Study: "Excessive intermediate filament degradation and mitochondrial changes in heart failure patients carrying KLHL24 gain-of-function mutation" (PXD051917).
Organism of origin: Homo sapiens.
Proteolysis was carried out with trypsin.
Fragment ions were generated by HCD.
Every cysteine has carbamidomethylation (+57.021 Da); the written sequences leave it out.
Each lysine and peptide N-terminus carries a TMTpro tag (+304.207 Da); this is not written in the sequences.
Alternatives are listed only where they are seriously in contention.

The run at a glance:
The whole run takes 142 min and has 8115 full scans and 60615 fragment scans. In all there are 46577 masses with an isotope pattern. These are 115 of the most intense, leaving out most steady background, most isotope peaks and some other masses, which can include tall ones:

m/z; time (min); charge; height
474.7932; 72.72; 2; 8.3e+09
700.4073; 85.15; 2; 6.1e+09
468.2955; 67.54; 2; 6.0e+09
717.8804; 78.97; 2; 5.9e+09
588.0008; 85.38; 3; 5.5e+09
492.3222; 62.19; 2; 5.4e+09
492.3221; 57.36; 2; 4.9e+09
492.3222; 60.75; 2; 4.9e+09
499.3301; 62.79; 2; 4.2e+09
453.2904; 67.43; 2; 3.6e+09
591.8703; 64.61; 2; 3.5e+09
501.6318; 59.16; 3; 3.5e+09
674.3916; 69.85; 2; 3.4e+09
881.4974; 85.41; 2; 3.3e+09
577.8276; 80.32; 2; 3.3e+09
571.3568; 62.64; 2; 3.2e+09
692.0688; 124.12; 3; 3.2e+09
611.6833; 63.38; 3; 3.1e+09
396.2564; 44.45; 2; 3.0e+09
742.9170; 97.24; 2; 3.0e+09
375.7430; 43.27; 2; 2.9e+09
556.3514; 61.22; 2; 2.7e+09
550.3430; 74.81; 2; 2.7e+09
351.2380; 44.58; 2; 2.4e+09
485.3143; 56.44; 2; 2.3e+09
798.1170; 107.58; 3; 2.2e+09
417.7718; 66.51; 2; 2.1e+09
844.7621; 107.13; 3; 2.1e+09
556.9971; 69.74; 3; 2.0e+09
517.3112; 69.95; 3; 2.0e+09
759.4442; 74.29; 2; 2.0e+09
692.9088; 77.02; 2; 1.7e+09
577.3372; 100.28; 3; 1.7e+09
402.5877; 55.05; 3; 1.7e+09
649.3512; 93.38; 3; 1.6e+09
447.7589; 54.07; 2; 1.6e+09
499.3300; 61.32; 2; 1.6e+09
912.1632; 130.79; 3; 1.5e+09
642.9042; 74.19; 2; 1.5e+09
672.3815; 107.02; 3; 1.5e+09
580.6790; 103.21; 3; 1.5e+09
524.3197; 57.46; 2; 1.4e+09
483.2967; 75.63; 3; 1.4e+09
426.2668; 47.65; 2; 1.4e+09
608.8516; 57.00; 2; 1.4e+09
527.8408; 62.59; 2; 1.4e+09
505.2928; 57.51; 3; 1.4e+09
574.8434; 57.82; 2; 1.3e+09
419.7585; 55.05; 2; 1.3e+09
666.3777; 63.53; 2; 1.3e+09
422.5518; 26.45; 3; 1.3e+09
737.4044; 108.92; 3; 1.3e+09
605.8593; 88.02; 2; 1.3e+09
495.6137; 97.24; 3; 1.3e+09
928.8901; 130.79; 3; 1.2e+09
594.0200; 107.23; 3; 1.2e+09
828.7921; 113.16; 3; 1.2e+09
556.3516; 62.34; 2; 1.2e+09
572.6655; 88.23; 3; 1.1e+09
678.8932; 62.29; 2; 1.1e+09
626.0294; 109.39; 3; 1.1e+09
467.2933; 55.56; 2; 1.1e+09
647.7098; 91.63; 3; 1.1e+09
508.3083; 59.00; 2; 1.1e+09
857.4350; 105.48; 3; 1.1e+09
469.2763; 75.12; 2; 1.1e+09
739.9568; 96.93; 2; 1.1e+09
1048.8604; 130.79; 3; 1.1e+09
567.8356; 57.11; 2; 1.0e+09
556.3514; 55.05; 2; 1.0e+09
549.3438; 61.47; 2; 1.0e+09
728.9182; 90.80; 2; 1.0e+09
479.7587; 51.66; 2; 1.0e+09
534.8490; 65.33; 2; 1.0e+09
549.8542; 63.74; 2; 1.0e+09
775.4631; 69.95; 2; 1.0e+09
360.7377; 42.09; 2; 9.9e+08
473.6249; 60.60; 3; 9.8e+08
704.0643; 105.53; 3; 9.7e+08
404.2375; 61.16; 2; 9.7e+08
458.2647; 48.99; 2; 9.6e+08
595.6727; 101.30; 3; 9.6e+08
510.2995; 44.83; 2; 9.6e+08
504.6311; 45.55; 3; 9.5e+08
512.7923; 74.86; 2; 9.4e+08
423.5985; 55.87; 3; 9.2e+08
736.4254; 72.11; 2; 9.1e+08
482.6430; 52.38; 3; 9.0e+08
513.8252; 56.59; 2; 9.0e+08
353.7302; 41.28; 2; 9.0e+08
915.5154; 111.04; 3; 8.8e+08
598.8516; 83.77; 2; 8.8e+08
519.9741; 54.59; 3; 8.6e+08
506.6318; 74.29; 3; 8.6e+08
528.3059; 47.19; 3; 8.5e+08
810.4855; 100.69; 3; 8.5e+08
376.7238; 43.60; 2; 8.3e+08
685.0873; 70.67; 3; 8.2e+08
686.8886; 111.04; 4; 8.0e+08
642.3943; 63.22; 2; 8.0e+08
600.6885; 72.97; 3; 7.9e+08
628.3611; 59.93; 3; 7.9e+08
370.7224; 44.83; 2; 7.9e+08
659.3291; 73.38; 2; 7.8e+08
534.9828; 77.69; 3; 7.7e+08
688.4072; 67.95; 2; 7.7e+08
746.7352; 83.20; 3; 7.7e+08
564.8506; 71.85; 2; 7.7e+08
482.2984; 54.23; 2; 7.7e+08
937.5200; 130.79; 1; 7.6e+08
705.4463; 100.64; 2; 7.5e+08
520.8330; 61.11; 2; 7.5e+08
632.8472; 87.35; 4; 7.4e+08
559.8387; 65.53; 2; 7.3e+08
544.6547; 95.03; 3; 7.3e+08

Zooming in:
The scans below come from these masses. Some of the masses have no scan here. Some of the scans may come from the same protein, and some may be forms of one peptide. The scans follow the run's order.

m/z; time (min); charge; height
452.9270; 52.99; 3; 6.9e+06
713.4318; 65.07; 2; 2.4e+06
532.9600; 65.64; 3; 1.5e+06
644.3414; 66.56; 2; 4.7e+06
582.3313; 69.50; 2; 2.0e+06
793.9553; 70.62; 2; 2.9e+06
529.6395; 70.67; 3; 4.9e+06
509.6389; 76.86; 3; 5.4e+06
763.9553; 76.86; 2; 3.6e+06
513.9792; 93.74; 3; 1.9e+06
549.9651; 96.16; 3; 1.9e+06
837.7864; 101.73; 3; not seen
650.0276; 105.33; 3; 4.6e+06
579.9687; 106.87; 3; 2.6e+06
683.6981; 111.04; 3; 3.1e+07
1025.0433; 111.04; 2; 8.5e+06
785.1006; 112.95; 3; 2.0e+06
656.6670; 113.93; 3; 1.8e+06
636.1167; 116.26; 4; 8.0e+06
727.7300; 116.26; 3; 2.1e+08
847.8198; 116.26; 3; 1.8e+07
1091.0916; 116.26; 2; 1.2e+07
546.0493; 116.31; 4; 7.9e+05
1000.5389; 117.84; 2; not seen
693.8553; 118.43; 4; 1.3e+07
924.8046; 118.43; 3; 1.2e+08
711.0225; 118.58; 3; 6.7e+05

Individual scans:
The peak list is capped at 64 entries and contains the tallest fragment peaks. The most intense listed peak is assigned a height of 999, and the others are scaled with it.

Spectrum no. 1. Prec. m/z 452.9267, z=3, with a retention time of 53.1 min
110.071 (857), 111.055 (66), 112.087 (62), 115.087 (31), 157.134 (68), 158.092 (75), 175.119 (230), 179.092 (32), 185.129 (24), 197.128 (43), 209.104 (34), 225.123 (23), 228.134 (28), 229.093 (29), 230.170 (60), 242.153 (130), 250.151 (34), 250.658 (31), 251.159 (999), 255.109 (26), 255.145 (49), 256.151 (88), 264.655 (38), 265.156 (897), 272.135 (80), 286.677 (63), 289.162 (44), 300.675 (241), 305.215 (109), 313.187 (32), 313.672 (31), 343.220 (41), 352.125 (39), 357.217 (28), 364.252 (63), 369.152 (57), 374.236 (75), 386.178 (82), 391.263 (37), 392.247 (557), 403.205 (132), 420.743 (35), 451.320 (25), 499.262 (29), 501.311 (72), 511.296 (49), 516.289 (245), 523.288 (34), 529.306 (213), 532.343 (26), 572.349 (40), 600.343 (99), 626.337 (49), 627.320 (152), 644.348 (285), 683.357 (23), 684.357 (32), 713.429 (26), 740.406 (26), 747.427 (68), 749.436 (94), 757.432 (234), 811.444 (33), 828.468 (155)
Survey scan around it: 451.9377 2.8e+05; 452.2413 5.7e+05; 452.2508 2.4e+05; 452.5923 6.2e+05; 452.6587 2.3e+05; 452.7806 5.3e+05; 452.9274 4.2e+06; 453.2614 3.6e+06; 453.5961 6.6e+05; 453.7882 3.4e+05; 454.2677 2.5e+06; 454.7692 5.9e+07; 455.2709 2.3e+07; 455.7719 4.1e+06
Peak identities: 175.12 = y1, 289.16 = y2, 403.21 = y3, 516.29 = y4, 644.35 = y5, 757.43 = y6, 828.47 = y7, 392.25 = b1, 529.31 = b2, 265.16 = b2++, 600.34 = b3, 300.68 = b3++, 713.43 = b4, 357.22 = b4++, 158.09 = y1-NH3, 272.14 = y2-NH3, 386.18 = y3-NH3, 499.26 = y4-NH3, 627.32 = y5-NH3, 740.41 = y6-NH3, 811.44 = y7-NH3, 511.30 = b2-H2O, 256.15 = b2-H2O++, 364.25 = a1, 501.31 = a2, 572.35 = a3, 157.13 = internal-AL-CO, 185.13 = internal-AL, 209.10 = internal-HA, 228.13 = internal-LN, 229.09 = internal-NN, 313.19 = internal-ALQ, 110.07 = immonium H, 112.09 = immonium R-NH3, 305.22 = cleaved tag
Likeliest peptide: SHALQLNNR
Estimated confidence: 99%

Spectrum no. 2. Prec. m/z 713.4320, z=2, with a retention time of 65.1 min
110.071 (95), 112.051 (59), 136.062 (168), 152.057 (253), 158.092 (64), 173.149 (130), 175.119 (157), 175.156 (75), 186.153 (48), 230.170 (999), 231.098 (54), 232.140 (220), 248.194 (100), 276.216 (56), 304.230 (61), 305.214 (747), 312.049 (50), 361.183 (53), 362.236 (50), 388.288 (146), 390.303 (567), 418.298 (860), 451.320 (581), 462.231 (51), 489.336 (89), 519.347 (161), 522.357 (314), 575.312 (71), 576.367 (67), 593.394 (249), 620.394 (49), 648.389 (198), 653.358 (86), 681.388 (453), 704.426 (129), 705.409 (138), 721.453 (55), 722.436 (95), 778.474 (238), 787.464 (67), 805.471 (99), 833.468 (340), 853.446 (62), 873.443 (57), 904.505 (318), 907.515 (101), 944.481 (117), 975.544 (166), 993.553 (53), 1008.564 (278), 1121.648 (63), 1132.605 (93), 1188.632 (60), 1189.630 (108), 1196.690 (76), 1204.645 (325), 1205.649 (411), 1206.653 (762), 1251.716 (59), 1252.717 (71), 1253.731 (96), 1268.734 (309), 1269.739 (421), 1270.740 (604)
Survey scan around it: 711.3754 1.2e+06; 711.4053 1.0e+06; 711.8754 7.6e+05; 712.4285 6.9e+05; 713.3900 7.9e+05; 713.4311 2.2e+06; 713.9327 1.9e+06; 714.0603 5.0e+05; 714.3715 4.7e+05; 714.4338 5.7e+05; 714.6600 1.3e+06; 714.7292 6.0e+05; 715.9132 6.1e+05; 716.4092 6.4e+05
Peak identities: 451.32 = y1, 522.36 = y2, 593.39 = y3, 721.45 = y4, 778.47 = y5, 907.52 = y6, 1008.56 = y7, 418.30 = b1, 519.35 = b2, 648.39 = b3, 705.41 = b4, 833.47 = b5, 904.51 = b6, 975.54 = b7, 576.37 = y3-NH3, 390.30 = a1, 620.39 = a3, 805.47 = a5, 704.43 = prec-H2O++, 305.21 = cleaved tag
Likeliest peptide: ITEGQAAK
Estimated confidence: 99%

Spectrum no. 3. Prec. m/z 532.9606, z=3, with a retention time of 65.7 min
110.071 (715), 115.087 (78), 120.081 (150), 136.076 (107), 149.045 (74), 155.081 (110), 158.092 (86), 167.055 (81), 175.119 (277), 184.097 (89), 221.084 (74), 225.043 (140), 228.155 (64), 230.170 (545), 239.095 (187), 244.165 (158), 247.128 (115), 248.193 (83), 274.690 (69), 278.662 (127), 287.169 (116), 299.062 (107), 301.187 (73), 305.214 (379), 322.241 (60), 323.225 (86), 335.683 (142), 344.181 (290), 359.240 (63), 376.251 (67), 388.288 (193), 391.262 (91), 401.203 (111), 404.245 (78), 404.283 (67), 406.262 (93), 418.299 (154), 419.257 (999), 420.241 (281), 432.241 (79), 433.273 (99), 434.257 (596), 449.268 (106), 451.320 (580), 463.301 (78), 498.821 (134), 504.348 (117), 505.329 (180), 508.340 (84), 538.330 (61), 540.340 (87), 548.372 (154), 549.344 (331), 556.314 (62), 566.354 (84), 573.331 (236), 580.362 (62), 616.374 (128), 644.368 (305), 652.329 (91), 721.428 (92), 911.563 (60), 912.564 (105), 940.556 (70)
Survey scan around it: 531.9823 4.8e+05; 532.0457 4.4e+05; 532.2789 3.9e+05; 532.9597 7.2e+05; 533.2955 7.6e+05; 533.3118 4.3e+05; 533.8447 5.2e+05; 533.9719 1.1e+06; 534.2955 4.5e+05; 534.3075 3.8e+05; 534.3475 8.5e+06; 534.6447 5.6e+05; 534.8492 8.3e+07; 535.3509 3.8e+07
Peak identities: 451.32 = y1, 419.26 = b1, 573.33 = b3, 644.37 = b4, 391.26 = a1, 616.37 = a4, 305.21 = cleaved tag
Likeliest peptide: NPGALNCDK
Estimated confidence: 99%

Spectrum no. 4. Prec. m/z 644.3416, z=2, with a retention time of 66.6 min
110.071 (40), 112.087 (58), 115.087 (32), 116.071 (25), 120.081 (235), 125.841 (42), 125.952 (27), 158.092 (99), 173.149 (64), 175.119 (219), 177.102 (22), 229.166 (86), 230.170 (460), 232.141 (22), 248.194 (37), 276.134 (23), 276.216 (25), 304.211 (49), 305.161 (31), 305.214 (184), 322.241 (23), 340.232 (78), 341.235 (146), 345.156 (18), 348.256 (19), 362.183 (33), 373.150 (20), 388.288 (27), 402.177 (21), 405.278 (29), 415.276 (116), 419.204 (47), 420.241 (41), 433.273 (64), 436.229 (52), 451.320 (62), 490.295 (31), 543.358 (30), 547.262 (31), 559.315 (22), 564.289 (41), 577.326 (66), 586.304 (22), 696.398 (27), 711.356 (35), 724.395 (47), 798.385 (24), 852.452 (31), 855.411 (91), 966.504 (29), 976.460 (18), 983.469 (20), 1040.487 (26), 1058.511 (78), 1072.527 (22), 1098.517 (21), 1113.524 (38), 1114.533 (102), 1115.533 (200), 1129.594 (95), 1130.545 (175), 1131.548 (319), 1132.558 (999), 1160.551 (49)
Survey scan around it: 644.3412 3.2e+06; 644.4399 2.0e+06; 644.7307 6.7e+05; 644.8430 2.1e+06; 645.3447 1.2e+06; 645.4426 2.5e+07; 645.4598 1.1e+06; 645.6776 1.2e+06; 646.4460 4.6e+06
Peak identities: 175.12 = y1, 436.23 = y4, 564.29 = y5, 711.36 = y6, 798.39 = y7, 855.41 = y8, 433.27 = b1, 490.30 = b2, 577.33 = b3, 724.40 = b4, 852.45 = b5, 966.50 = b7, 158.09 = y1-NH3, 305.16 = y2-NH3, 362.18 = y3-NH3, 419.20 = y4-NH3, 547.26 = y5-NH3, 559.32 = b3-H2O, 405.28 = a1, 696.40 = a4, 112.09 = immonium R-NH3, 120.08 = immonium F, 305.21 = cleaved tag
Likeliest peptide: QGSFQGGFR
Estimated confidence: 99%

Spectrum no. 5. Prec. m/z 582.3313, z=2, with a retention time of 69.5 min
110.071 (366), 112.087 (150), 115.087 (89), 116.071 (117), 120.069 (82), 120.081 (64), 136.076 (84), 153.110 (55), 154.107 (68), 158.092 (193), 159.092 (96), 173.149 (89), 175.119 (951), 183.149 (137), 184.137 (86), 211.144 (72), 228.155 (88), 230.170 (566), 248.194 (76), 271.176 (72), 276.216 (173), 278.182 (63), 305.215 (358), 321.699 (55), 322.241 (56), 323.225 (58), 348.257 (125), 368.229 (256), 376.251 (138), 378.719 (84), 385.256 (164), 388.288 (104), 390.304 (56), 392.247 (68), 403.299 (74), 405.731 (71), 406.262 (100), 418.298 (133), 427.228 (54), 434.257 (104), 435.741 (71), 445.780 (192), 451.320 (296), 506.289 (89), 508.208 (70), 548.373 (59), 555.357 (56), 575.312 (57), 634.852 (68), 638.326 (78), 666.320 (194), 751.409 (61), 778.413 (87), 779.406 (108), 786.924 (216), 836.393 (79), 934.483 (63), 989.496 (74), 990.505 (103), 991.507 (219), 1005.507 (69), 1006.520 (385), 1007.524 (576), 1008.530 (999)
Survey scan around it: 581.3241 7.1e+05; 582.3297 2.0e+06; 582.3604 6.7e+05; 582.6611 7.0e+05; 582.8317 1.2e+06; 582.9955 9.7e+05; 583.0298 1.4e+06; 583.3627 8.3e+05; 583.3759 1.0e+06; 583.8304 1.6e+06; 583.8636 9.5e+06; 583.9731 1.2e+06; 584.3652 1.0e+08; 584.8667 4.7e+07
Peak identities: 175.12 = y1, 385.26 = y3, 392.25 = b1, 506.29 = b2, 666.32 = b3, 779.41 = b4, 158.09 = y1-NH3, 271.18 = y2-NH3, 368.23 = y3-NH3, 638.33 = a3, 751.41 = a4, 112.09 = immonium R-NH3, 305.22 = cleaved tag
Likeliest peptide: SNCLPLR
Estimated confidence: 98%

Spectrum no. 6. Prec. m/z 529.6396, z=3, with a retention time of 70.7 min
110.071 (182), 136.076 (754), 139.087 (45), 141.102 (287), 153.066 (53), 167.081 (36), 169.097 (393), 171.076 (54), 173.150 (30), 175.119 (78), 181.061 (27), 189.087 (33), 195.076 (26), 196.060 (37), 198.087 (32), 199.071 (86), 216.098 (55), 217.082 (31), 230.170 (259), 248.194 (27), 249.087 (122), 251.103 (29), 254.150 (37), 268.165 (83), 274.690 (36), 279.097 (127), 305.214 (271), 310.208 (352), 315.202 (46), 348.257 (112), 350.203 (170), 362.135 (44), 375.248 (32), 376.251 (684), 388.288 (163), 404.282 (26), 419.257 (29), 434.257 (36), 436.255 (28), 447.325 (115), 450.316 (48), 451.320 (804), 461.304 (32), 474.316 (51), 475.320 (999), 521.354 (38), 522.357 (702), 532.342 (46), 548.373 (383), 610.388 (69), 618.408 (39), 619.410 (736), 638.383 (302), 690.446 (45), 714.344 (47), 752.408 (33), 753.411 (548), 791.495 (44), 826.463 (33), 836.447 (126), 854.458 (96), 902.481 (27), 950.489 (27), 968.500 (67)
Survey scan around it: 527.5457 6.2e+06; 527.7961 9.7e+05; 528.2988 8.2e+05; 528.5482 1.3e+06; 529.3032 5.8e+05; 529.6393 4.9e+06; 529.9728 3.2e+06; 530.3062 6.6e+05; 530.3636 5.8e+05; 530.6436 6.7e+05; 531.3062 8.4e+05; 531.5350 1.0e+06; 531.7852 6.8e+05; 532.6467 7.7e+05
Peak identities: 451.32 = y1, 522.36 = y2, 619.41 = y3, 310.21 = y3++, 376.25 = b1, 475.32 = b2, 638.38 = b3, 753.41 = b4, 854.46 = b5, 968.50 = b6, 836.45 = b5-H2O, 950.49 = b6-H2O, 348.26 = a1, 447.33 = a2, 610.39 = a3, 826.46 = a5, 141.10 = internal-PA-CO, 169.10 = internal-PA, 189.09 = internal-DT-CO, 198.09 = internal-TN-H2O, 199.07 = internal-DT-H2O, 216.10 = internal-TN, 217.08 = internal-DT, 251.10 = internal-YD-CO, 279.10 = internal-YD, 136.08 = immonium Y, 305.21 = cleaved tag
Likeliest peptide: AVYDTNPAK
Estimated confidence: 99%

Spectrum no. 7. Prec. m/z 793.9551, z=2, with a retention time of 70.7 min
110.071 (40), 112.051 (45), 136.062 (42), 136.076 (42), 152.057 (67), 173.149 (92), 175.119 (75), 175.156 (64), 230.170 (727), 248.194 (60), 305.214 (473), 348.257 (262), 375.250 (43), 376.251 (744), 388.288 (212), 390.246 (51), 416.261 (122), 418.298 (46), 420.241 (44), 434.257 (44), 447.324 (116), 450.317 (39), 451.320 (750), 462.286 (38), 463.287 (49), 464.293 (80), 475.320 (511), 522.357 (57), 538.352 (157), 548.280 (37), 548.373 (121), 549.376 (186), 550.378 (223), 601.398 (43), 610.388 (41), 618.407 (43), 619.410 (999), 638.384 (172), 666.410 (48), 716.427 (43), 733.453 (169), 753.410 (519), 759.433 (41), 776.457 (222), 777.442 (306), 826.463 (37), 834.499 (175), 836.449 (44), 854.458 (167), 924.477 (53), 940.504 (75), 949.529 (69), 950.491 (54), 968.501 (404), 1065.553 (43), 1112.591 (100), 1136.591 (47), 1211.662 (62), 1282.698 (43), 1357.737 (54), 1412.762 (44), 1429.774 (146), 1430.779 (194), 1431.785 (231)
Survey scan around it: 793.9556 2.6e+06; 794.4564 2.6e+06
Same neutral mass as scan 6, at another charge and at about the same time. The peaks in common include scan 6's b2, b3, b4, b5, b6, y1, y2 and y3.
Peak identities: 451.32 = y1, 522.36 = y2, 619.41 = y3, 733.45 = y4, 834.50 = y5, 949.53 = y6, 1112.59 = y7, 1211.66 = y8, 376.25 = b1, 475.32 = b2, 638.38 = b3, 753.41 = b4, 854.46 = b5, 968.50 = b6, 1065.55 = b7, 1136.59 = b8, 601.40 = y3-H2O, 716.43 = y4-NH3, 548.28 = y7-NH3++, 836.45 = b5-H2O, 950.49 = b6-H2O, 348.26 = a1, 447.32 = a2, 610.39 = a3, 826.46 = a5, 940.50 = a6, 136.08 = immonium Y, 305.21 = cleaved tag
Likeliest peptide: AVYDTNPAK
Estimated confidence: 99%

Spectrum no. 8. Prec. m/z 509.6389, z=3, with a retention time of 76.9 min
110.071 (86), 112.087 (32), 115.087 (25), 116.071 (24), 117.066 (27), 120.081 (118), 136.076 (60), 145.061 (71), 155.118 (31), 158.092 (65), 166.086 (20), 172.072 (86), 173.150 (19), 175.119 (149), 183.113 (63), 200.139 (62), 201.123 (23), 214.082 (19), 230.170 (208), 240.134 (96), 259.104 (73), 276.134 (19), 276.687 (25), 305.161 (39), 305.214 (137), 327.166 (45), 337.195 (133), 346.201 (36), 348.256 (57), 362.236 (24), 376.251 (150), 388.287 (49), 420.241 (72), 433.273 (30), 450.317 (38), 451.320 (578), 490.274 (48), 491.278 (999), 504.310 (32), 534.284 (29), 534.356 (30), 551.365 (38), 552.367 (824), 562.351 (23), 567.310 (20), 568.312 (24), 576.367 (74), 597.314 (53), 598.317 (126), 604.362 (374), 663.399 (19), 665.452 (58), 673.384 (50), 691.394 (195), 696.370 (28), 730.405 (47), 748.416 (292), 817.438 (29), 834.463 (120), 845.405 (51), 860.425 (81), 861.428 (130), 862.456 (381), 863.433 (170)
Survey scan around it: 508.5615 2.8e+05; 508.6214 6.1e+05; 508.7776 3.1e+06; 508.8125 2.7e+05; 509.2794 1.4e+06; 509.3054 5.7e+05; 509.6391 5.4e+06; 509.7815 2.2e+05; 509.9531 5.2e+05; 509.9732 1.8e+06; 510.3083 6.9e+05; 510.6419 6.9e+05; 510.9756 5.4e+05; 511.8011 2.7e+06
Peak identities: 451.32 = y1, 552.37 = y2, 276.69 = y2++, 665.45 = y3, 376.25 = b1, 491.28 = b2, 604.36 = b3, 691.39 = b4, 748.42 = b5, 862.46 = b6, 534.36 = y2-H2O, 673.38 = b4-H2O, 730.41 = b5-H2O, 348.26 = a1, 576.37 = a3, 663.40 = a4, 834.46 = a6, 117.07 = internal-SG-CO, 145.06 = internal-SG, 172.07 = internal-GN, 183.11 = internal-IS-H2O, 201.12 = internal-IS, 259.10 = internal-SGN, 305.21 = cleaved tag
Likeliest peptide: ADISGNITK
Estimated confidence: 99%

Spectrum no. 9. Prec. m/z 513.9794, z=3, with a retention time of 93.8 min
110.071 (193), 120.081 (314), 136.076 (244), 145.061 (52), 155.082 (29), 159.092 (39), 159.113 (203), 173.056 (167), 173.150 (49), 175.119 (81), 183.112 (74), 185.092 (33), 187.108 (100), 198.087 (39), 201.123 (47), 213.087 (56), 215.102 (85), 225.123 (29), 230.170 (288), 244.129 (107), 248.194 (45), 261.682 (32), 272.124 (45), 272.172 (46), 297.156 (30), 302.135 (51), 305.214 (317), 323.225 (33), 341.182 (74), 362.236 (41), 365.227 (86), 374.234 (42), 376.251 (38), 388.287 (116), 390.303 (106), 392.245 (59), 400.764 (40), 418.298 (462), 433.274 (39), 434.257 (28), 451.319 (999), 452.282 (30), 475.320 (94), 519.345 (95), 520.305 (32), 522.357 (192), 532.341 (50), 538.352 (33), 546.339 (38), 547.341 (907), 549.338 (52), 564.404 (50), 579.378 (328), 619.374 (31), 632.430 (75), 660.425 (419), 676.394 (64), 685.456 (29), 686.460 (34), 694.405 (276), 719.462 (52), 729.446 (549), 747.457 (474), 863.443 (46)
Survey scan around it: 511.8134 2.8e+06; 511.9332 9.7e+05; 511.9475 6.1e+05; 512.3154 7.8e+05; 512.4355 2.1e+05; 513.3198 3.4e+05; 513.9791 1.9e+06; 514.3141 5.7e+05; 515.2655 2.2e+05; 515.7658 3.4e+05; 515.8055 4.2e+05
Peak identities: 451.32 = y1, 522.36 = y2, 261.68 = y2++, 579.38 = y3, 694.41 = y4, 418.30 = b1, 547.34 = b2, 660.43 = b3, 747.46 = b4, 676.39 = y4-H2O, 729.45 = b4-H2O, 390.30 = a1, 519.35 = a2, 632.43 = a3, 719.46 = a4, 145.06 = internal-DG-CO, 159.11 = internal-SV-CO, 173.06 = internal-DG, 183.11 = internal-LS-H2O, 187.11 = internal-SV, 201.12 = internal-LS, 215.10 = internal-VD, 272.12 = internal-VDG, 302.14 = internal-SVD, 305.21 = cleaved tag
Likeliest peptide: LELSVDGAK
Estimated confidence: 99%

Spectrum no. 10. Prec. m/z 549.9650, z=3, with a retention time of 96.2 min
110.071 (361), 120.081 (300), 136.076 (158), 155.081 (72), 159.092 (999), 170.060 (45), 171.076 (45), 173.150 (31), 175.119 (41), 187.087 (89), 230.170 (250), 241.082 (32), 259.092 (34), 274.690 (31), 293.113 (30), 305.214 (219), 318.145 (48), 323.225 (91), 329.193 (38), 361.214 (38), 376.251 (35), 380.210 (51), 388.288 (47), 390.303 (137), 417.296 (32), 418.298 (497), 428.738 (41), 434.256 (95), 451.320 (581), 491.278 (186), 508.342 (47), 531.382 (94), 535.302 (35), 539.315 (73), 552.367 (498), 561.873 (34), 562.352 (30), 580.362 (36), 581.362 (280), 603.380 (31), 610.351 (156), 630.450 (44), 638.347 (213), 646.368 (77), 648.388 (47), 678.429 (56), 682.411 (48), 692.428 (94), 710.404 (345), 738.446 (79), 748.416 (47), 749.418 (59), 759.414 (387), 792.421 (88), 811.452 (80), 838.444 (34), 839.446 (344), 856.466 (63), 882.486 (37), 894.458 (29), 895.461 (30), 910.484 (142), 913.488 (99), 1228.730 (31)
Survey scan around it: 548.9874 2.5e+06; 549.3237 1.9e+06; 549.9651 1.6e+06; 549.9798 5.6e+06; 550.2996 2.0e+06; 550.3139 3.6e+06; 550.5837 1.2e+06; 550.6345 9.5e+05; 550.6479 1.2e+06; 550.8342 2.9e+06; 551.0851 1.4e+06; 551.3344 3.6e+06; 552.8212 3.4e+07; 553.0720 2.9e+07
Peak identities: none
Likeliest peptide: unidentified

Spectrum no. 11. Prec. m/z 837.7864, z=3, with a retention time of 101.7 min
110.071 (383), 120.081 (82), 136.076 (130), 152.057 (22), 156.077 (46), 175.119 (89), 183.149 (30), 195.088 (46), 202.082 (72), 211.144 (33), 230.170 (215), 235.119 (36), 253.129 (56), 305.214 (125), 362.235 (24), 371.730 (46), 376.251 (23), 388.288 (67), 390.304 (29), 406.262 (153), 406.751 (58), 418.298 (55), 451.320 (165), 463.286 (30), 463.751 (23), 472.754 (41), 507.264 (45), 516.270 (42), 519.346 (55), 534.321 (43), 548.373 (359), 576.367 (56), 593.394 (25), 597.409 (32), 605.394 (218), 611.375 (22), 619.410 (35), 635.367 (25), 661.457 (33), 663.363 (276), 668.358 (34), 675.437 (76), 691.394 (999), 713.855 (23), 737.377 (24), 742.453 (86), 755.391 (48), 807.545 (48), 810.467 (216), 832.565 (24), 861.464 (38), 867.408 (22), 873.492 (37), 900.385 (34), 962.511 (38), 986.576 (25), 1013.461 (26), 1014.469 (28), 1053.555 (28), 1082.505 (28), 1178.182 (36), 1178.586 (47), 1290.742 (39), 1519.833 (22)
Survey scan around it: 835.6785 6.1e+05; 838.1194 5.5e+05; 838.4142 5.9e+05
Peak identities: 451.32 = y1, 548.37 = y2, 605.39 = y3, 742.45 = y4, 371.73 = y4++, 873.49 = y5, 986.58 = y6, 1053.56 = y17++, 406.26 = b1, 463.29 = b2, 534.32 = b3, 663.36 = b4, 861.46 = b6, 962.51 = b7, 1178.59 = b9, 635.37 = a4, 110.07 = immonium H, 120.08 = immonium F, 305.21 = cleaved tag
Likeliest peptide: TGAEPTTSEFTVLMHGPK
Estimated confidence: 99%

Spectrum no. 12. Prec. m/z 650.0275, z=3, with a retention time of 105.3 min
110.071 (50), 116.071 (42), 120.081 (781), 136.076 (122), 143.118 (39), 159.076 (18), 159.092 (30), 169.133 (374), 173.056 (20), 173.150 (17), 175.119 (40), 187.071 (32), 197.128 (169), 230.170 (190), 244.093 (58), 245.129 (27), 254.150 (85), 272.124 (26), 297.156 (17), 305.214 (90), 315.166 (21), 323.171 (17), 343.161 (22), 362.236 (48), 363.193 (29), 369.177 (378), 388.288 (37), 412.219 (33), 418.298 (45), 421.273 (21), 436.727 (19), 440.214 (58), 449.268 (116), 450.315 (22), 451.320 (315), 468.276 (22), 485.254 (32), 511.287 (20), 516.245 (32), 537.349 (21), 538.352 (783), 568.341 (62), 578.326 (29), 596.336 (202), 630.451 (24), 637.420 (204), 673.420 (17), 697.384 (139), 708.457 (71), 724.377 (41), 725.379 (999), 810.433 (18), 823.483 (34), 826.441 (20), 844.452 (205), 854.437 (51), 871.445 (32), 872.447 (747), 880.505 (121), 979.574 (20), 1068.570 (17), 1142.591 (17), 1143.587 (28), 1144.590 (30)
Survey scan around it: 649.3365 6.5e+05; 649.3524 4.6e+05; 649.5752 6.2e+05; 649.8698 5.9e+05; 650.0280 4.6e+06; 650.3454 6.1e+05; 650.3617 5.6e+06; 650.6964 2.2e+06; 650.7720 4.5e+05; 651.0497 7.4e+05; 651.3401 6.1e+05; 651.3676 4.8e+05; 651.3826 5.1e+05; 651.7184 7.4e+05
Peak identities: 451.32 = y1, 538.35 = y2, 637.42 = y3, 708.46 = y4, 823.48 = y5, 880.51 = y6, 979.57 = y7, 362.24 = b1, 449.27 = b2, 596.34 = b3, 725.38 = b4, 872.45 = b5, 1068.57 = b7, 578.33 = b3-H2O, 854.44 = b5-H2O, 421.27 = a2, 568.34 = a3, 697.38 = a4, 844.45 = a5, 159.08 = internal-DA-CO, 169.13 = internal-PV-CO, 173.06 = internal-GD, 187.07 = internal-DA, 197.13 = internal-PV, 244.09 = internal-GDA, 245.13 = internal-FP, 254.15 = internal-PVG, 272.12 = internal-VGD, 343.16 = internal-VGDA, 369.18 = internal-PVGD, 440.21 = internal-PVGDA, 120.08 = immonium F, 305.21 = cleaved tag
Likeliest peptide: GSFEFPVGDAVSK
Estimated confidence: 99%

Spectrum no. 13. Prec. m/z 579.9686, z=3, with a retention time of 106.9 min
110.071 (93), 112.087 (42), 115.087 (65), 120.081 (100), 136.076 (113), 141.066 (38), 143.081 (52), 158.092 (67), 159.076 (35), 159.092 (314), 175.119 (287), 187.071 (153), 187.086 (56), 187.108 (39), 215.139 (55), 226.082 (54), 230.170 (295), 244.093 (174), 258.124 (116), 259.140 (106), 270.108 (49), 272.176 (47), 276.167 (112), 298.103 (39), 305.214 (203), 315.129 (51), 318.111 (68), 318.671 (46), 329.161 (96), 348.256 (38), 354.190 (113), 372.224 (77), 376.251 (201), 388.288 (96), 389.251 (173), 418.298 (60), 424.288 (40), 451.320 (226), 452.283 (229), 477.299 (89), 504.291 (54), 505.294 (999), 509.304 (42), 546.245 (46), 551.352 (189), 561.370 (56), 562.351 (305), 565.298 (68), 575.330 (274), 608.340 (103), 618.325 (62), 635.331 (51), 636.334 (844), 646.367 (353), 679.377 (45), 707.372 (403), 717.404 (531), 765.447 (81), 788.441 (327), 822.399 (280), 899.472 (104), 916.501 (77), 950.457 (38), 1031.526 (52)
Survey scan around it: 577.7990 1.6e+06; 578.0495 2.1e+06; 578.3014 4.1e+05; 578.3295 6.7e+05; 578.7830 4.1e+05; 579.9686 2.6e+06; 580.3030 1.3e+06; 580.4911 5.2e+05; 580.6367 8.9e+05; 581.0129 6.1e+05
Peak identities: 175.12 = y1, 276.17 = y2, 389.25 = y3, 575.33 = y4, 646.37 = y5, 717.40 = y6, 788.44 = y7, 916.50 = y8, 1031.53 = y9, 376.25 = b1, 505.29 = b2, 636.33 = b3, 707.37 = b4, 822.40 = b5, 950.46 = b6, 158.09 = y1-NH3, 259.14 = y2-NH3, 372.22 = y3-NH3, 899.47 = y8-NH3, 618.33 = b3-H2O, 348.26 = a1, 477.30 = a2, 608.34 = a3, 679.38 = a4, 115.09 = internal-AA-CO, 143.08 = internal-AA, 159.08 = internal-AD-CO, 187.07 = internal-AD, 215.14 = internal-LT, 244.09 = internal-DQ, 258.12 = internal-AW, 315.13 = internal-ADQ, 318.11 = internal-MAD, 329.16 = internal-AAW, 112.09 = immonium R-NH3, 159.09 = immonium W, 305.21 = cleaved tag
Likeliest peptide: AEMADQAAAWLTR
Estimated confidence: 99%

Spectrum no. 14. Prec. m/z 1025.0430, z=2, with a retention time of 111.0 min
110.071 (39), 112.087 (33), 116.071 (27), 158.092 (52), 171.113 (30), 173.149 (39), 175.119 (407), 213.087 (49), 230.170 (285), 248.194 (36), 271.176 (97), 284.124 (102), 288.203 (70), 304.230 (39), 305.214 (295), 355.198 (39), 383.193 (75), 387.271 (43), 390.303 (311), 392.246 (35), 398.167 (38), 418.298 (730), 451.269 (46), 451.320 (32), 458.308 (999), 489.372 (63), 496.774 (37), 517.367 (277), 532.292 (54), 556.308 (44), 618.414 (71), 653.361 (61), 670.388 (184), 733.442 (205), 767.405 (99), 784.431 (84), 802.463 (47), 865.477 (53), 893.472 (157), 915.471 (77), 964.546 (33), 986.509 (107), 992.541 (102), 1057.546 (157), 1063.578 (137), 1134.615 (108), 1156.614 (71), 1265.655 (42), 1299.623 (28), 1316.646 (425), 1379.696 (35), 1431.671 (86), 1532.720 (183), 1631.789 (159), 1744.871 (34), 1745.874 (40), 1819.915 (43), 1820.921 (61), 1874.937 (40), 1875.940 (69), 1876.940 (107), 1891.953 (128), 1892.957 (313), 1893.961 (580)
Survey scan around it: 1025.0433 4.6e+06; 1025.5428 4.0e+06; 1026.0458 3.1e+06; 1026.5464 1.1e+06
Peak identities: 175.12 = y1, 288.20 = y2, 387.27 = y3, 458.31 = y4, 670.39 = y6, 784.43 = y7, 915.47 = y8, 986.51 = y9, 1057.55 = y10, 1156.61 = y11, 1316.65 = y12, 1431.67 = y13, 1532.72 = y14, 1631.79 = y15, 418.30 = b1, 517.37 = b2, 618.41 = b3, 733.44 = b4, 893.47 = b5, 992.54 = b6, 1063.58 = b7, 1134.62 = b8, 1265.66 = b9, 1379.70 = b10, 158.09 = y1-NH3, 271.18 = y2-NH3, 556.31 = y5-NH3, 653.36 = y6-NH3, 767.41 = y7-NH3, 1299.62 = y12-NH3, 1744.87 = b14-NH3, 390.30 = a1, 489.37 = a2, 865.48 = a5, 964.55 = a6, 171.11 = internal-VA, 213.09 = internal-PD, 284.12 = internal-PDA, 383.19 = internal-PDAV, 398.17 = internal-NPDA, 112.09 = immonium R-NH3, 305.21 = cleaved tag, 1745.87 = b14-NH3 13C
Likeliest peptide: LVTDCVAAMNPDAVLR
Estimated confidence: 99%

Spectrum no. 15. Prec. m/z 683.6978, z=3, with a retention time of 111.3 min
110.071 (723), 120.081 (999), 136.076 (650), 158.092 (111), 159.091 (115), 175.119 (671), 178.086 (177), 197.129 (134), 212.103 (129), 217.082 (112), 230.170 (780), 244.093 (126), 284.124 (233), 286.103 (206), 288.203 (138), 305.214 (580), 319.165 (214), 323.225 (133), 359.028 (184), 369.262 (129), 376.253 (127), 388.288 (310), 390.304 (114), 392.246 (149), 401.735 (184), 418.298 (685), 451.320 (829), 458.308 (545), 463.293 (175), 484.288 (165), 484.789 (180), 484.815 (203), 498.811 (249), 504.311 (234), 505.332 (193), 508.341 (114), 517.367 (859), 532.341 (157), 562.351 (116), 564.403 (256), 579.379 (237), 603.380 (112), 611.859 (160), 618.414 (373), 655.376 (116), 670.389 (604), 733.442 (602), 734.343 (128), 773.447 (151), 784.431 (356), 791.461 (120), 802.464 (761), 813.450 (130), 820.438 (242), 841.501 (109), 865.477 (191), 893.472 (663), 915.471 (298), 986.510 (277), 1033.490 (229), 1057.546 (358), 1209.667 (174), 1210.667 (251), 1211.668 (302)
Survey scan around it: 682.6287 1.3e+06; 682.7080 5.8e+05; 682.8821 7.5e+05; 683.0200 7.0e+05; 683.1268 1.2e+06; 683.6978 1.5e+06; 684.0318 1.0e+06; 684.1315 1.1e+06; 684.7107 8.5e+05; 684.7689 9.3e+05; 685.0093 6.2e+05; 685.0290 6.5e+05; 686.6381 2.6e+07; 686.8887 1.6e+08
The same neutral mass as scan 14, in a different charge state and at about the same time. Recurring here: that scan's y1, y2, y4, y6, y7, y8, y9 and y10.
Peak identities: 175.12 = y1, 288.20 = y2, 458.31 = y4, 670.39 = y6, 784.43 = y7, 915.47 = y8, 986.51 = y9, 1057.55 = y10, 418.30 = b1, 517.37 = b2, 618.41 = b3, 733.44 = b4, 893.47 = b5, 158.09 = y1-NH3, 369.26 = y3-H2O, 390.30 = a1, 865.48 = a5, 284.12 = internal-PDA, 305.21 = cleaved tag
Likeliest peptide: LVTDCVAAMNPDAVLR
Estimated confidence: 99%

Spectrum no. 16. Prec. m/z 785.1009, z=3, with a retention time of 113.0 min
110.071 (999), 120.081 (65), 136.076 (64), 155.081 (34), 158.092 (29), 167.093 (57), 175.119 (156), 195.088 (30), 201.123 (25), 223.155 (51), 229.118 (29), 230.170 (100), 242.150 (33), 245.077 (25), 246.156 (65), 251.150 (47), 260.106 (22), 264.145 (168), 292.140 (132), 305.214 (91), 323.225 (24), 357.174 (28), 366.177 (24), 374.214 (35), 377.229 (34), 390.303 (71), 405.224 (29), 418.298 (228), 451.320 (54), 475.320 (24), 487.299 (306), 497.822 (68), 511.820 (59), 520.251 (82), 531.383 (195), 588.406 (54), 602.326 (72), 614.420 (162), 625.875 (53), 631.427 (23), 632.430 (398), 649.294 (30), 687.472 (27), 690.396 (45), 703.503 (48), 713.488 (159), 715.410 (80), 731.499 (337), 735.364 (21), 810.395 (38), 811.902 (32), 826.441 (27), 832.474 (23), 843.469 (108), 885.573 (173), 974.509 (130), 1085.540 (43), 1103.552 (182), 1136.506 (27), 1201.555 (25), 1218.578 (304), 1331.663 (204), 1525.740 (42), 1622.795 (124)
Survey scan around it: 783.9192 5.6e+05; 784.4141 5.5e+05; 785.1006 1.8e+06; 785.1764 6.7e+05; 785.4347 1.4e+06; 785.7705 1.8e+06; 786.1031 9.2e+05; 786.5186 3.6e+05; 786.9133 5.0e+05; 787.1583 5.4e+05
Peak identities: 175.12 = y1, 246.16 = y2, 374.21 = y3, 487.30 = y4, 602.33 = y5, 715.41 = y6, 843.47 = y7, 974.51 = y8, 1103.55 = y9, 1218.58 = y10, 1331.66 = y11, 1525.74 = y13, 1622.80 = y14, 811.90 = y14++, 418.30 = b1, 531.38 = b2, 632.43 = b3, 731.50 = b4, 885.57 = b6, 511.82 = b7++, 625.88 = b9++, 690.40 = b10++, 158.09 = y1-NH3, 826.44 = y7-NH3, 1085.54 = y9-H2O, 1201.56 = y10-NH3, 614.42 = b3-H2O, 713.49 = b4-H2O, 390.30 = a1, 703.50 = a4, 155.08 = internal-PG, 167.09 = internal-GH-CO, 195.09 = internal-GH, 201.12 = internal-TV, 223.16 = internal-HL-CO, 229.12 = internal-LD, 242.15 = internal-QL, 245.08 = internal-DE, 251.15 = internal-HL, 260.11 = internal-MQ, 292.14 = internal-PGH, 357.17 = internal-QLD, 366.18 = internal-HLD, 405.22 = internal-PGHL, 520.25 = internal-PGHLD, 649.29 = internal-PGHLDE, 110.07 = immonium H, 305.21 = cleaved tag
Likeliest peptide: ILTVPGHLDEMQLDIQAR
Estimated confidence: 99%

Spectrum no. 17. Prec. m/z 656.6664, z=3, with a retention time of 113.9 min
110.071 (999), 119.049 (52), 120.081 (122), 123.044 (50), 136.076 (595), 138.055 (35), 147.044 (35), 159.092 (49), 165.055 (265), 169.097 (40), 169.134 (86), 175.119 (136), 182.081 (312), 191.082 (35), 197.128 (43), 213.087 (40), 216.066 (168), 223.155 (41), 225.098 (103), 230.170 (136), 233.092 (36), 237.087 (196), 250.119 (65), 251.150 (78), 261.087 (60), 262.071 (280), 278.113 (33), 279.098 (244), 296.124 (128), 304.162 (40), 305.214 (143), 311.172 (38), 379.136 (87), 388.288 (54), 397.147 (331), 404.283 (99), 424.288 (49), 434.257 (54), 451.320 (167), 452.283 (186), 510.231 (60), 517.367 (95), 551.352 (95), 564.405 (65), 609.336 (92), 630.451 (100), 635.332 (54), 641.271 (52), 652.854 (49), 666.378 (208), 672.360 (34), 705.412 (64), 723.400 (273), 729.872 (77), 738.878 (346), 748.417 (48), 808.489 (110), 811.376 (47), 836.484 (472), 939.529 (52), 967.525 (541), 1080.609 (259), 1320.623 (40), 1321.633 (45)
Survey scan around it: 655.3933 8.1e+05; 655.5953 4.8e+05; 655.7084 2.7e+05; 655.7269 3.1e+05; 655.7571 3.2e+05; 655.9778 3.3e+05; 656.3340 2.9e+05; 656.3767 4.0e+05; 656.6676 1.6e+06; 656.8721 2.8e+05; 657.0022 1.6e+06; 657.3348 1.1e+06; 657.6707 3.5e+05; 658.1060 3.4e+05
Peak identities: 182.08 = y1, 296.12 = y2, 452.28 = b1, 551.35 = b2, 666.38 = b3, 723.40 = b4, 836.48 = b5, 967.53 = b6, 1080.61 = b7, 609.34 = b8++, 652.85 = b9++, 738.88 = b11++, 278.11 = y2-H2O, 279.10 = y2-NH3, 672.36 = b10-H2O++, 729.87 = b11-H2O++, 424.29 = a1, 808.49 = a5, 939.53 = a6, 169.13 = internal-PV-CO, 197.13 = internal-PV, 213.09 = internal-DP, 223.16 = internal-IH-CO, 225.10 = internal-HS, 251.15 = internal-IH, 311.17 = internal-PVN, 397.15 = internal-HSGD, 110.07 = immonium H, 120.08 = immonium F, 136.08 = immonium Y, 305.21 = cleaved tag
Likeliest peptide: FVDGLMIHSGDPVNY
Estimated confidence: 99%

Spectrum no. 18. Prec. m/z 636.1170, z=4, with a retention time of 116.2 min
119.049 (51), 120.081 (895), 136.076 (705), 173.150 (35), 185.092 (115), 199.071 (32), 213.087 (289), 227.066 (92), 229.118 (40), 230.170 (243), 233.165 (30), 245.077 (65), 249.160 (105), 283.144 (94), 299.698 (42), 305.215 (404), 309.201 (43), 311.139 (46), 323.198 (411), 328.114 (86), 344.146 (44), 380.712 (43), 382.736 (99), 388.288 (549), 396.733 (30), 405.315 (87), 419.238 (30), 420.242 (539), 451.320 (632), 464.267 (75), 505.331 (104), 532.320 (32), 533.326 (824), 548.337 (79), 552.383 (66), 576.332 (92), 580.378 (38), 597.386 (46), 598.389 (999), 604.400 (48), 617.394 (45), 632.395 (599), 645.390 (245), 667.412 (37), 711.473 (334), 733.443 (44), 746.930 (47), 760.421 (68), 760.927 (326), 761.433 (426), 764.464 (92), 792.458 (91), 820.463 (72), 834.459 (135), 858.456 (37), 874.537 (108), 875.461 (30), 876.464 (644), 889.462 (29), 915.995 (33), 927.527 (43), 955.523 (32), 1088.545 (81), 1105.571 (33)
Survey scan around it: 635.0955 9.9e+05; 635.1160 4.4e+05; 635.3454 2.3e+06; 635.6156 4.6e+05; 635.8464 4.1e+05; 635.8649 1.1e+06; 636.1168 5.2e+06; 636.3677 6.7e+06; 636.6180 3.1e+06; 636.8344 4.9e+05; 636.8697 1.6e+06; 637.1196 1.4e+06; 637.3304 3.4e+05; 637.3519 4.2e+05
Peak identities: 451.32 = y1, 598.39 = y2, 299.70 = y2++, 711.47 = y3, 874.54 = y4, 420.24 = b1, 533.33 = b2, 632.40 = b3, 761.43 = b4, 876.46 = b5, 1088.55 = b7, 760.93 = b8++, 834.46 = b9++, 916.00 = b10++, 580.38 = y2-H2O, 858.46 = b5-H2O, 505.33 = a2, 604.40 = a3, 733.44 = a4, 185.09 = internal-DP-CO, 213.09 = internal-DP, 227.07 = internal-ED-H2O, 229.12 = internal-VE, 245.08 = internal-ED, 283.14 = internal-FY-CO, 311.14 = internal-FY, 328.11 = internal-DPD, 344.15 = internal-VED, 548.34 = internal-DK, 645.39 = internal-PDK, 760.42 = internal-DPDK, 792.46 = internal-PDKF, 955.52 = internal-PDKFY, 120.08 = immonium F, 136.08 = immonium Y, 305.22 = cleaved tag
Likeliest peptide: DIVEDPDKFYIFK
Estimated confidence: 99%

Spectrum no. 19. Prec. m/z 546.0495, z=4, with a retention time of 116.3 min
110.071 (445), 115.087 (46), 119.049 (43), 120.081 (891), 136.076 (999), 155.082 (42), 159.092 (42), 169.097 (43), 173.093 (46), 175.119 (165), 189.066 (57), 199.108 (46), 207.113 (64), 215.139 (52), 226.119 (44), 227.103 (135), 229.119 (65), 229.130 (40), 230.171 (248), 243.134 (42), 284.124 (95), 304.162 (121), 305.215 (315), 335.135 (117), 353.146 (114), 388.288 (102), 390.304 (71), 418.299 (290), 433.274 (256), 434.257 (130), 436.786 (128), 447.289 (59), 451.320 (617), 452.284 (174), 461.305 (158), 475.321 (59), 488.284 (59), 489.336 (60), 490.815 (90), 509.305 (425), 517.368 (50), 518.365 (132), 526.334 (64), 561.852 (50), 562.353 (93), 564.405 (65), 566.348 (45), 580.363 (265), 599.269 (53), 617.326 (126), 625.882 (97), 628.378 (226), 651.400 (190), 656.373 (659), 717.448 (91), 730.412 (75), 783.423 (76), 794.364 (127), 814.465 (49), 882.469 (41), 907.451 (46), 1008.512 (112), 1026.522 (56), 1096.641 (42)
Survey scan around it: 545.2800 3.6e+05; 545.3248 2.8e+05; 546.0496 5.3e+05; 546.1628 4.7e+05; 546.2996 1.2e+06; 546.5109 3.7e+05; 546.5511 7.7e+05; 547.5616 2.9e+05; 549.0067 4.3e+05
Peak identities: 451.32 = y1, 580.36 = y2, 651.40 = y3, 814.47 = y4, 452.28 = b1, 509.31 = b2, 656.37 = b3, 882.47 = b5, 1026.52 = b7, 562.35 = y2-H2O, 1008.51 = b7-H2O, 628.38 = a3, 199.11 = internal-PE-CO, 215.14 = internal-EL-CO, 227.10 = internal-PE, 229.12 = internal-VE, 243.13 = internal-EL, 284.12 = internal-PEG, 599.27 = internal-PEGSVE, 120.08 = immonium F, 136.08 = immonium Y, 305.22 = cleaved tag
Likeliest peptide: FGFPEGSVELYAEK
Estimated confidence: 99%

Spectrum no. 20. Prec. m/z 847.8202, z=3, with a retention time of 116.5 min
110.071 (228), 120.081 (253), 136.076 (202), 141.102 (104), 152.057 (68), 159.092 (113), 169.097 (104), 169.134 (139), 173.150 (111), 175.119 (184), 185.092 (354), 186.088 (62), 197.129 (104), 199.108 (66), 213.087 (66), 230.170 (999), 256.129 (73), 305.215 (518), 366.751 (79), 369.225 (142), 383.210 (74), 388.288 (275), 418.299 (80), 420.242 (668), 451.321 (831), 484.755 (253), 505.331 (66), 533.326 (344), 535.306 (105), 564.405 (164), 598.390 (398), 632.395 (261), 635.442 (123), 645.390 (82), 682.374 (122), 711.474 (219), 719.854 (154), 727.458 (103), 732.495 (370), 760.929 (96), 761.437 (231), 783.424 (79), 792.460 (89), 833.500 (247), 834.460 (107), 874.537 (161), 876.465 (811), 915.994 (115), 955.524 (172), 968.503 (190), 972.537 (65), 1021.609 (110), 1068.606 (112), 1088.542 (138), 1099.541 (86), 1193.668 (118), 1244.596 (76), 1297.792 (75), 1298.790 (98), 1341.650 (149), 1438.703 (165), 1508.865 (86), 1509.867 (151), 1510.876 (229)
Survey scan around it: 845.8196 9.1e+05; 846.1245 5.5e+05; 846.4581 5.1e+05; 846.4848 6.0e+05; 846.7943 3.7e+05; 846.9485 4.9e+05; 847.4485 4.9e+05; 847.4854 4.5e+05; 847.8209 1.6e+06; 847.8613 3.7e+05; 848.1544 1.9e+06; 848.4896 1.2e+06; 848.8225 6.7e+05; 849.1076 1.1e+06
Same neutral mass as scan 18, in a different charge state and at about the same time. The peaks in common include scan 18's b7, b8++, b9++, b10++, y1, y2, y3 and y4.
Peak identities: 451.32 = y1, 598.39 = y2, 711.47 = y3, 874.54 = y4, 1021.61 = y5, 727.46 = y6++, 833.50 = y8++, 955.52 = y10++, 420.24 = b1, 533.33 = b2, 632.40 = b3, 761.44 = b4, 876.47 = b5, 1088.54 = b7, 760.93 = b8++, 834.46 = b9++, 915.99 = b10++, 972.54 = b11++, 505.33 = a2, 185.09 = internal-DP-CO, 213.09 = internal-DP, 645.39 = internal-PDK, 792.46 = internal-PDKF, 1068.61 = internal-PDKFYI, 120.08 = immonium F, 136.08 = immonium Y, 305.22 = cleaved tag
Likeliest peptide: DIVEDPDKFYIFK
Estimated confidence: 99%

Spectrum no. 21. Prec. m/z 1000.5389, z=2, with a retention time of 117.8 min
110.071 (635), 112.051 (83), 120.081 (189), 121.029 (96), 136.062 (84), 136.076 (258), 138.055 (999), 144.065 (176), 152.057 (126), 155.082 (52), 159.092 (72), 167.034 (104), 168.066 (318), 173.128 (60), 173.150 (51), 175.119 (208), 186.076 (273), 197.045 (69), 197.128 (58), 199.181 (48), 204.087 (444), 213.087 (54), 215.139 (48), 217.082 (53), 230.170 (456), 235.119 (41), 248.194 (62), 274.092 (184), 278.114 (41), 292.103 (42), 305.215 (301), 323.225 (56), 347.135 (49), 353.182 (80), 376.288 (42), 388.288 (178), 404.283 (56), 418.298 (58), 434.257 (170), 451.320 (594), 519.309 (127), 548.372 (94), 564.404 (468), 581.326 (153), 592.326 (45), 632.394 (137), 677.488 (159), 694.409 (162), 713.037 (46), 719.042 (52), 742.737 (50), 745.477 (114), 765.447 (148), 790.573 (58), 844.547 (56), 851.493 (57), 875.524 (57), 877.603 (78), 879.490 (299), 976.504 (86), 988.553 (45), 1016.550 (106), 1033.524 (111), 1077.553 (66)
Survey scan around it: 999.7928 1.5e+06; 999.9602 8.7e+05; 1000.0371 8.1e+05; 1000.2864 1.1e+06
Peak identities: none
Likeliest peptide: unknown

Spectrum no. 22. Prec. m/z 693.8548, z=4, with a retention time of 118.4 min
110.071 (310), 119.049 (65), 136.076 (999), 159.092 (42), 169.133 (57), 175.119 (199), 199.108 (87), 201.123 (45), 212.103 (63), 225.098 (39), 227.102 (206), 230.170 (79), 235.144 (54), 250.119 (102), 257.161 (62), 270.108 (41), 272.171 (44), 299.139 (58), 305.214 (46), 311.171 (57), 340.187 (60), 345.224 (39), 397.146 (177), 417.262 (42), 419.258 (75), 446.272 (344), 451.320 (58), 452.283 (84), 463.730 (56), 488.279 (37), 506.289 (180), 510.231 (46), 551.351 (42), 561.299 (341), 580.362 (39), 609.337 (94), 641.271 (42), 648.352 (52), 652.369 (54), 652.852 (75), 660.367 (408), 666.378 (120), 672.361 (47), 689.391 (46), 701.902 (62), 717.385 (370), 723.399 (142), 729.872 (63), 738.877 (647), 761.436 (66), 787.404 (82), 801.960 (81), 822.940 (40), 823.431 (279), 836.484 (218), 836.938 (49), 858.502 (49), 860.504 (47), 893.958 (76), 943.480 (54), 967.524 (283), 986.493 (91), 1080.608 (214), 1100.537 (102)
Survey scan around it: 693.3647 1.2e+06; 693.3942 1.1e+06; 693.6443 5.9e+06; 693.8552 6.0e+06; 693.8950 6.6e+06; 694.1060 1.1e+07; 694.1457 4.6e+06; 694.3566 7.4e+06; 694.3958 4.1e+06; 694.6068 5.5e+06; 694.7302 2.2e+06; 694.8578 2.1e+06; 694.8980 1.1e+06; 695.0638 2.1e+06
Relative to scan 17, this peptide measures about 804.41 Da heavier. The peaks in common include that scan's b3, b4, b5, b6, b7, b8++, b9++ and b11++. Moved by the same mass: scan 17's y1 to 986.49 (y8 here), y2 to 1100.54 (y9 here).
Peak identities: 175.12 = y1, 345.22 = y3, 446.27 = y4, 561.30 = y5, 660.37 = y6, 823.43 = y7, 986.49 = y8, 1100.54 = y9, 452.28 = b1, 551.35 = b2, 666.38 = b3, 723.40 = b4, 836.48 = b5, 967.52 = b6, 1080.61 = b7, 609.34 = b8++, 652.85 = b9++, 738.88 = b11++, 787.40 = b12++, 836.94 = b13++, 893.96 = b14++, 257.16 = y2-NH3, 672.36 = b10-H2O++, 729.87 = b11-H2O++, 225.10 = internal-HS, 270.11 = internal-GDP, 311.17 = internal-PVN, 397.15 = internal-HSGD, 110.07 = immonium H, 136.08 = immonium Y, 305.21 = cleaved tag
Likeliest peptide: FVDGLMIHSGDPVNYYVDTAVR
Estimated confidence: 99%

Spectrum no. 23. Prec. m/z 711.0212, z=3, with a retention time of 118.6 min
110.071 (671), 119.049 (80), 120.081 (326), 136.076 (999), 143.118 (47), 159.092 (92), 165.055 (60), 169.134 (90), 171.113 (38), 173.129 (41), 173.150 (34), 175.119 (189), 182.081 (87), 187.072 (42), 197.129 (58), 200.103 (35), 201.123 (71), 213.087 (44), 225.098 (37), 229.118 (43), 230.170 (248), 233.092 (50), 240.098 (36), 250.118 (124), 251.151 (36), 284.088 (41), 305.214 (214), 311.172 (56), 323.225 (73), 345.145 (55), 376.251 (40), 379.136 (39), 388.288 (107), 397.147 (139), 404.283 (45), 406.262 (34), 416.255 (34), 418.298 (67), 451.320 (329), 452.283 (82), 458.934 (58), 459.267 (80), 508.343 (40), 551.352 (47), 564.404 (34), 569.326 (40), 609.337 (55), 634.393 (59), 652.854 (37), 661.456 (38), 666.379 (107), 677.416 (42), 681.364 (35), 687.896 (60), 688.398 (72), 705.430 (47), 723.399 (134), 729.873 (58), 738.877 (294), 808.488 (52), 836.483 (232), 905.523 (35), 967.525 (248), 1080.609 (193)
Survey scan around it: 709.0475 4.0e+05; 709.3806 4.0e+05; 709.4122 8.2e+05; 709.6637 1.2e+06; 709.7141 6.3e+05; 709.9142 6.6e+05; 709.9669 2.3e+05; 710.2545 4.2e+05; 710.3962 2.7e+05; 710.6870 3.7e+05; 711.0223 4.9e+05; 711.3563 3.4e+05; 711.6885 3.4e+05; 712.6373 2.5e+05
Against scan 17, the neutral mass is about 163.06 Da heavier. The peaks in common include that scan's b4, b5, b6, b7, b8++, b9++, b11++ and y1.
Peak identities: 182.08 = y1, 345.15 = y2, 452.28 = b1, 551.35 = b2, 666.38 = b3, 723.40 = b4, 836.48 = b5, 967.53 = b6, 1080.61 = b7, 609.34 = b8++, 652.85 = b9++, 681.36 = b10++, 738.88 = b11++, 729.87 = b11-H2O++, 808.49 = a5, 143.12 = internal-GL-CO, 169.13 = internal-PV-CO, 171.11 = internal-GL, 197.13 = internal-PV, 213.09 = internal-DP, 225.10 = internal-HS, 251.15 = internal-IH, 311.17 = internal-PVN, 397.15 = internal-HSGD, 110.07 = immonium H, 120.08 = immonium F, 136.08 = immonium Y, 305.21 = cleaved tag
Likeliest peptide: FVDGLMIHSGDPVNYY
Estimated confidence: 99%

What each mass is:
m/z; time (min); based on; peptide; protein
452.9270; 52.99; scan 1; SHALQLNNR; C4B (or a close relative)
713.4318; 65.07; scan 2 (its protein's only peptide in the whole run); ITEGQAAK; TSEN34 (rests on one peptide)
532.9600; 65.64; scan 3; NPGALNCDK; SRL
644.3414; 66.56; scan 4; QGSFQGGFR; C4B (or a close relative)
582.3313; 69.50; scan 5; SNCLPLR; PLXNA4 (or a close relative)
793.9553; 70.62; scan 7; AVYDTNPAK; GLTP
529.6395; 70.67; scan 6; AVYDTNPAK; GLTP
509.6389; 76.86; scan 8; ADISGNITK; GLTP
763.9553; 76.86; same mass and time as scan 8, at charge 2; ADISGNITK; GLTP
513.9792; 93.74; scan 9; LELSVDGAK; C4B (or a close relative)
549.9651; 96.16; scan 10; no label; -
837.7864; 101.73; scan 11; TGAEPTTSEFTVLMHGPK; SRL
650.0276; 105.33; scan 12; GSFEFPVGDAVSK; C4B (or a close relative)
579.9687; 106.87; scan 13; AEMADQAAAWLTR; C4B
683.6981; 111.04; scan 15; LVTDCVAAMNPDAVLR; BPNT1
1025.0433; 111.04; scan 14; LVTDCVAAMNPDAVLR; BPNT1
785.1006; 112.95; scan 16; ILTVPGHLDEMQLDIQAR; C4B (or a close relative)
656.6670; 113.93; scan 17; FVDGLMIHSGDPVNY; RPS3
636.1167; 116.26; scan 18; DIVEDPDKFYIFK; SRL
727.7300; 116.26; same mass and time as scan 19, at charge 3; FGFPEGSVELYAEK; RPS3
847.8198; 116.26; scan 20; DIVEDPDKFYIFK; SRL
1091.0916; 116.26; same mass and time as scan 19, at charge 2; FGFPEGSVELYAEK; RPS3
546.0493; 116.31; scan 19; FGFPEGSVELYAEK; RPS3
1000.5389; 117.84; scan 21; no label; -
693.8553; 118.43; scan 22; FVDGLMIHSGDPVNYYVDTAVR; RPS3
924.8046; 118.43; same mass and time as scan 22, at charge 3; FVDGLMIHSGDPVNYYVDTAVR; RPS3
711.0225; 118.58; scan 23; FVDGLMIHSGDPVNYY; RPS3

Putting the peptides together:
- Scans 1, 4, 9, 12, 13 and 16: 6 peptides of Complement C4-B (C4B, P0C0L5). These scans cover residues 252-269, 571-579, 917-929, 1279-1300 and 1341-1349 of its 1744 residues. 5 of the peptides could also come from a close relative.
- Scans 3, 11, 18 and 20: 3 peptides of Sarcalumenin (SRL, Q86TD4). These scans cover residues 125-142, 370-382 and 451-459 of its 473 residues.
- Scans 6, 7 and 8: 2 peptides of Glycolipid transfer protein (GLTP, Q9NZD2). These scans cover residues 47-55 and 58-66 of its 209 residues.
- Scans 17, 19, 22 and 23: 4 peptides of Small ribosomal subunit protein uS3 (RPS3, P23396). These scans cover residues 77-90 and 152-173 of its 243 residues.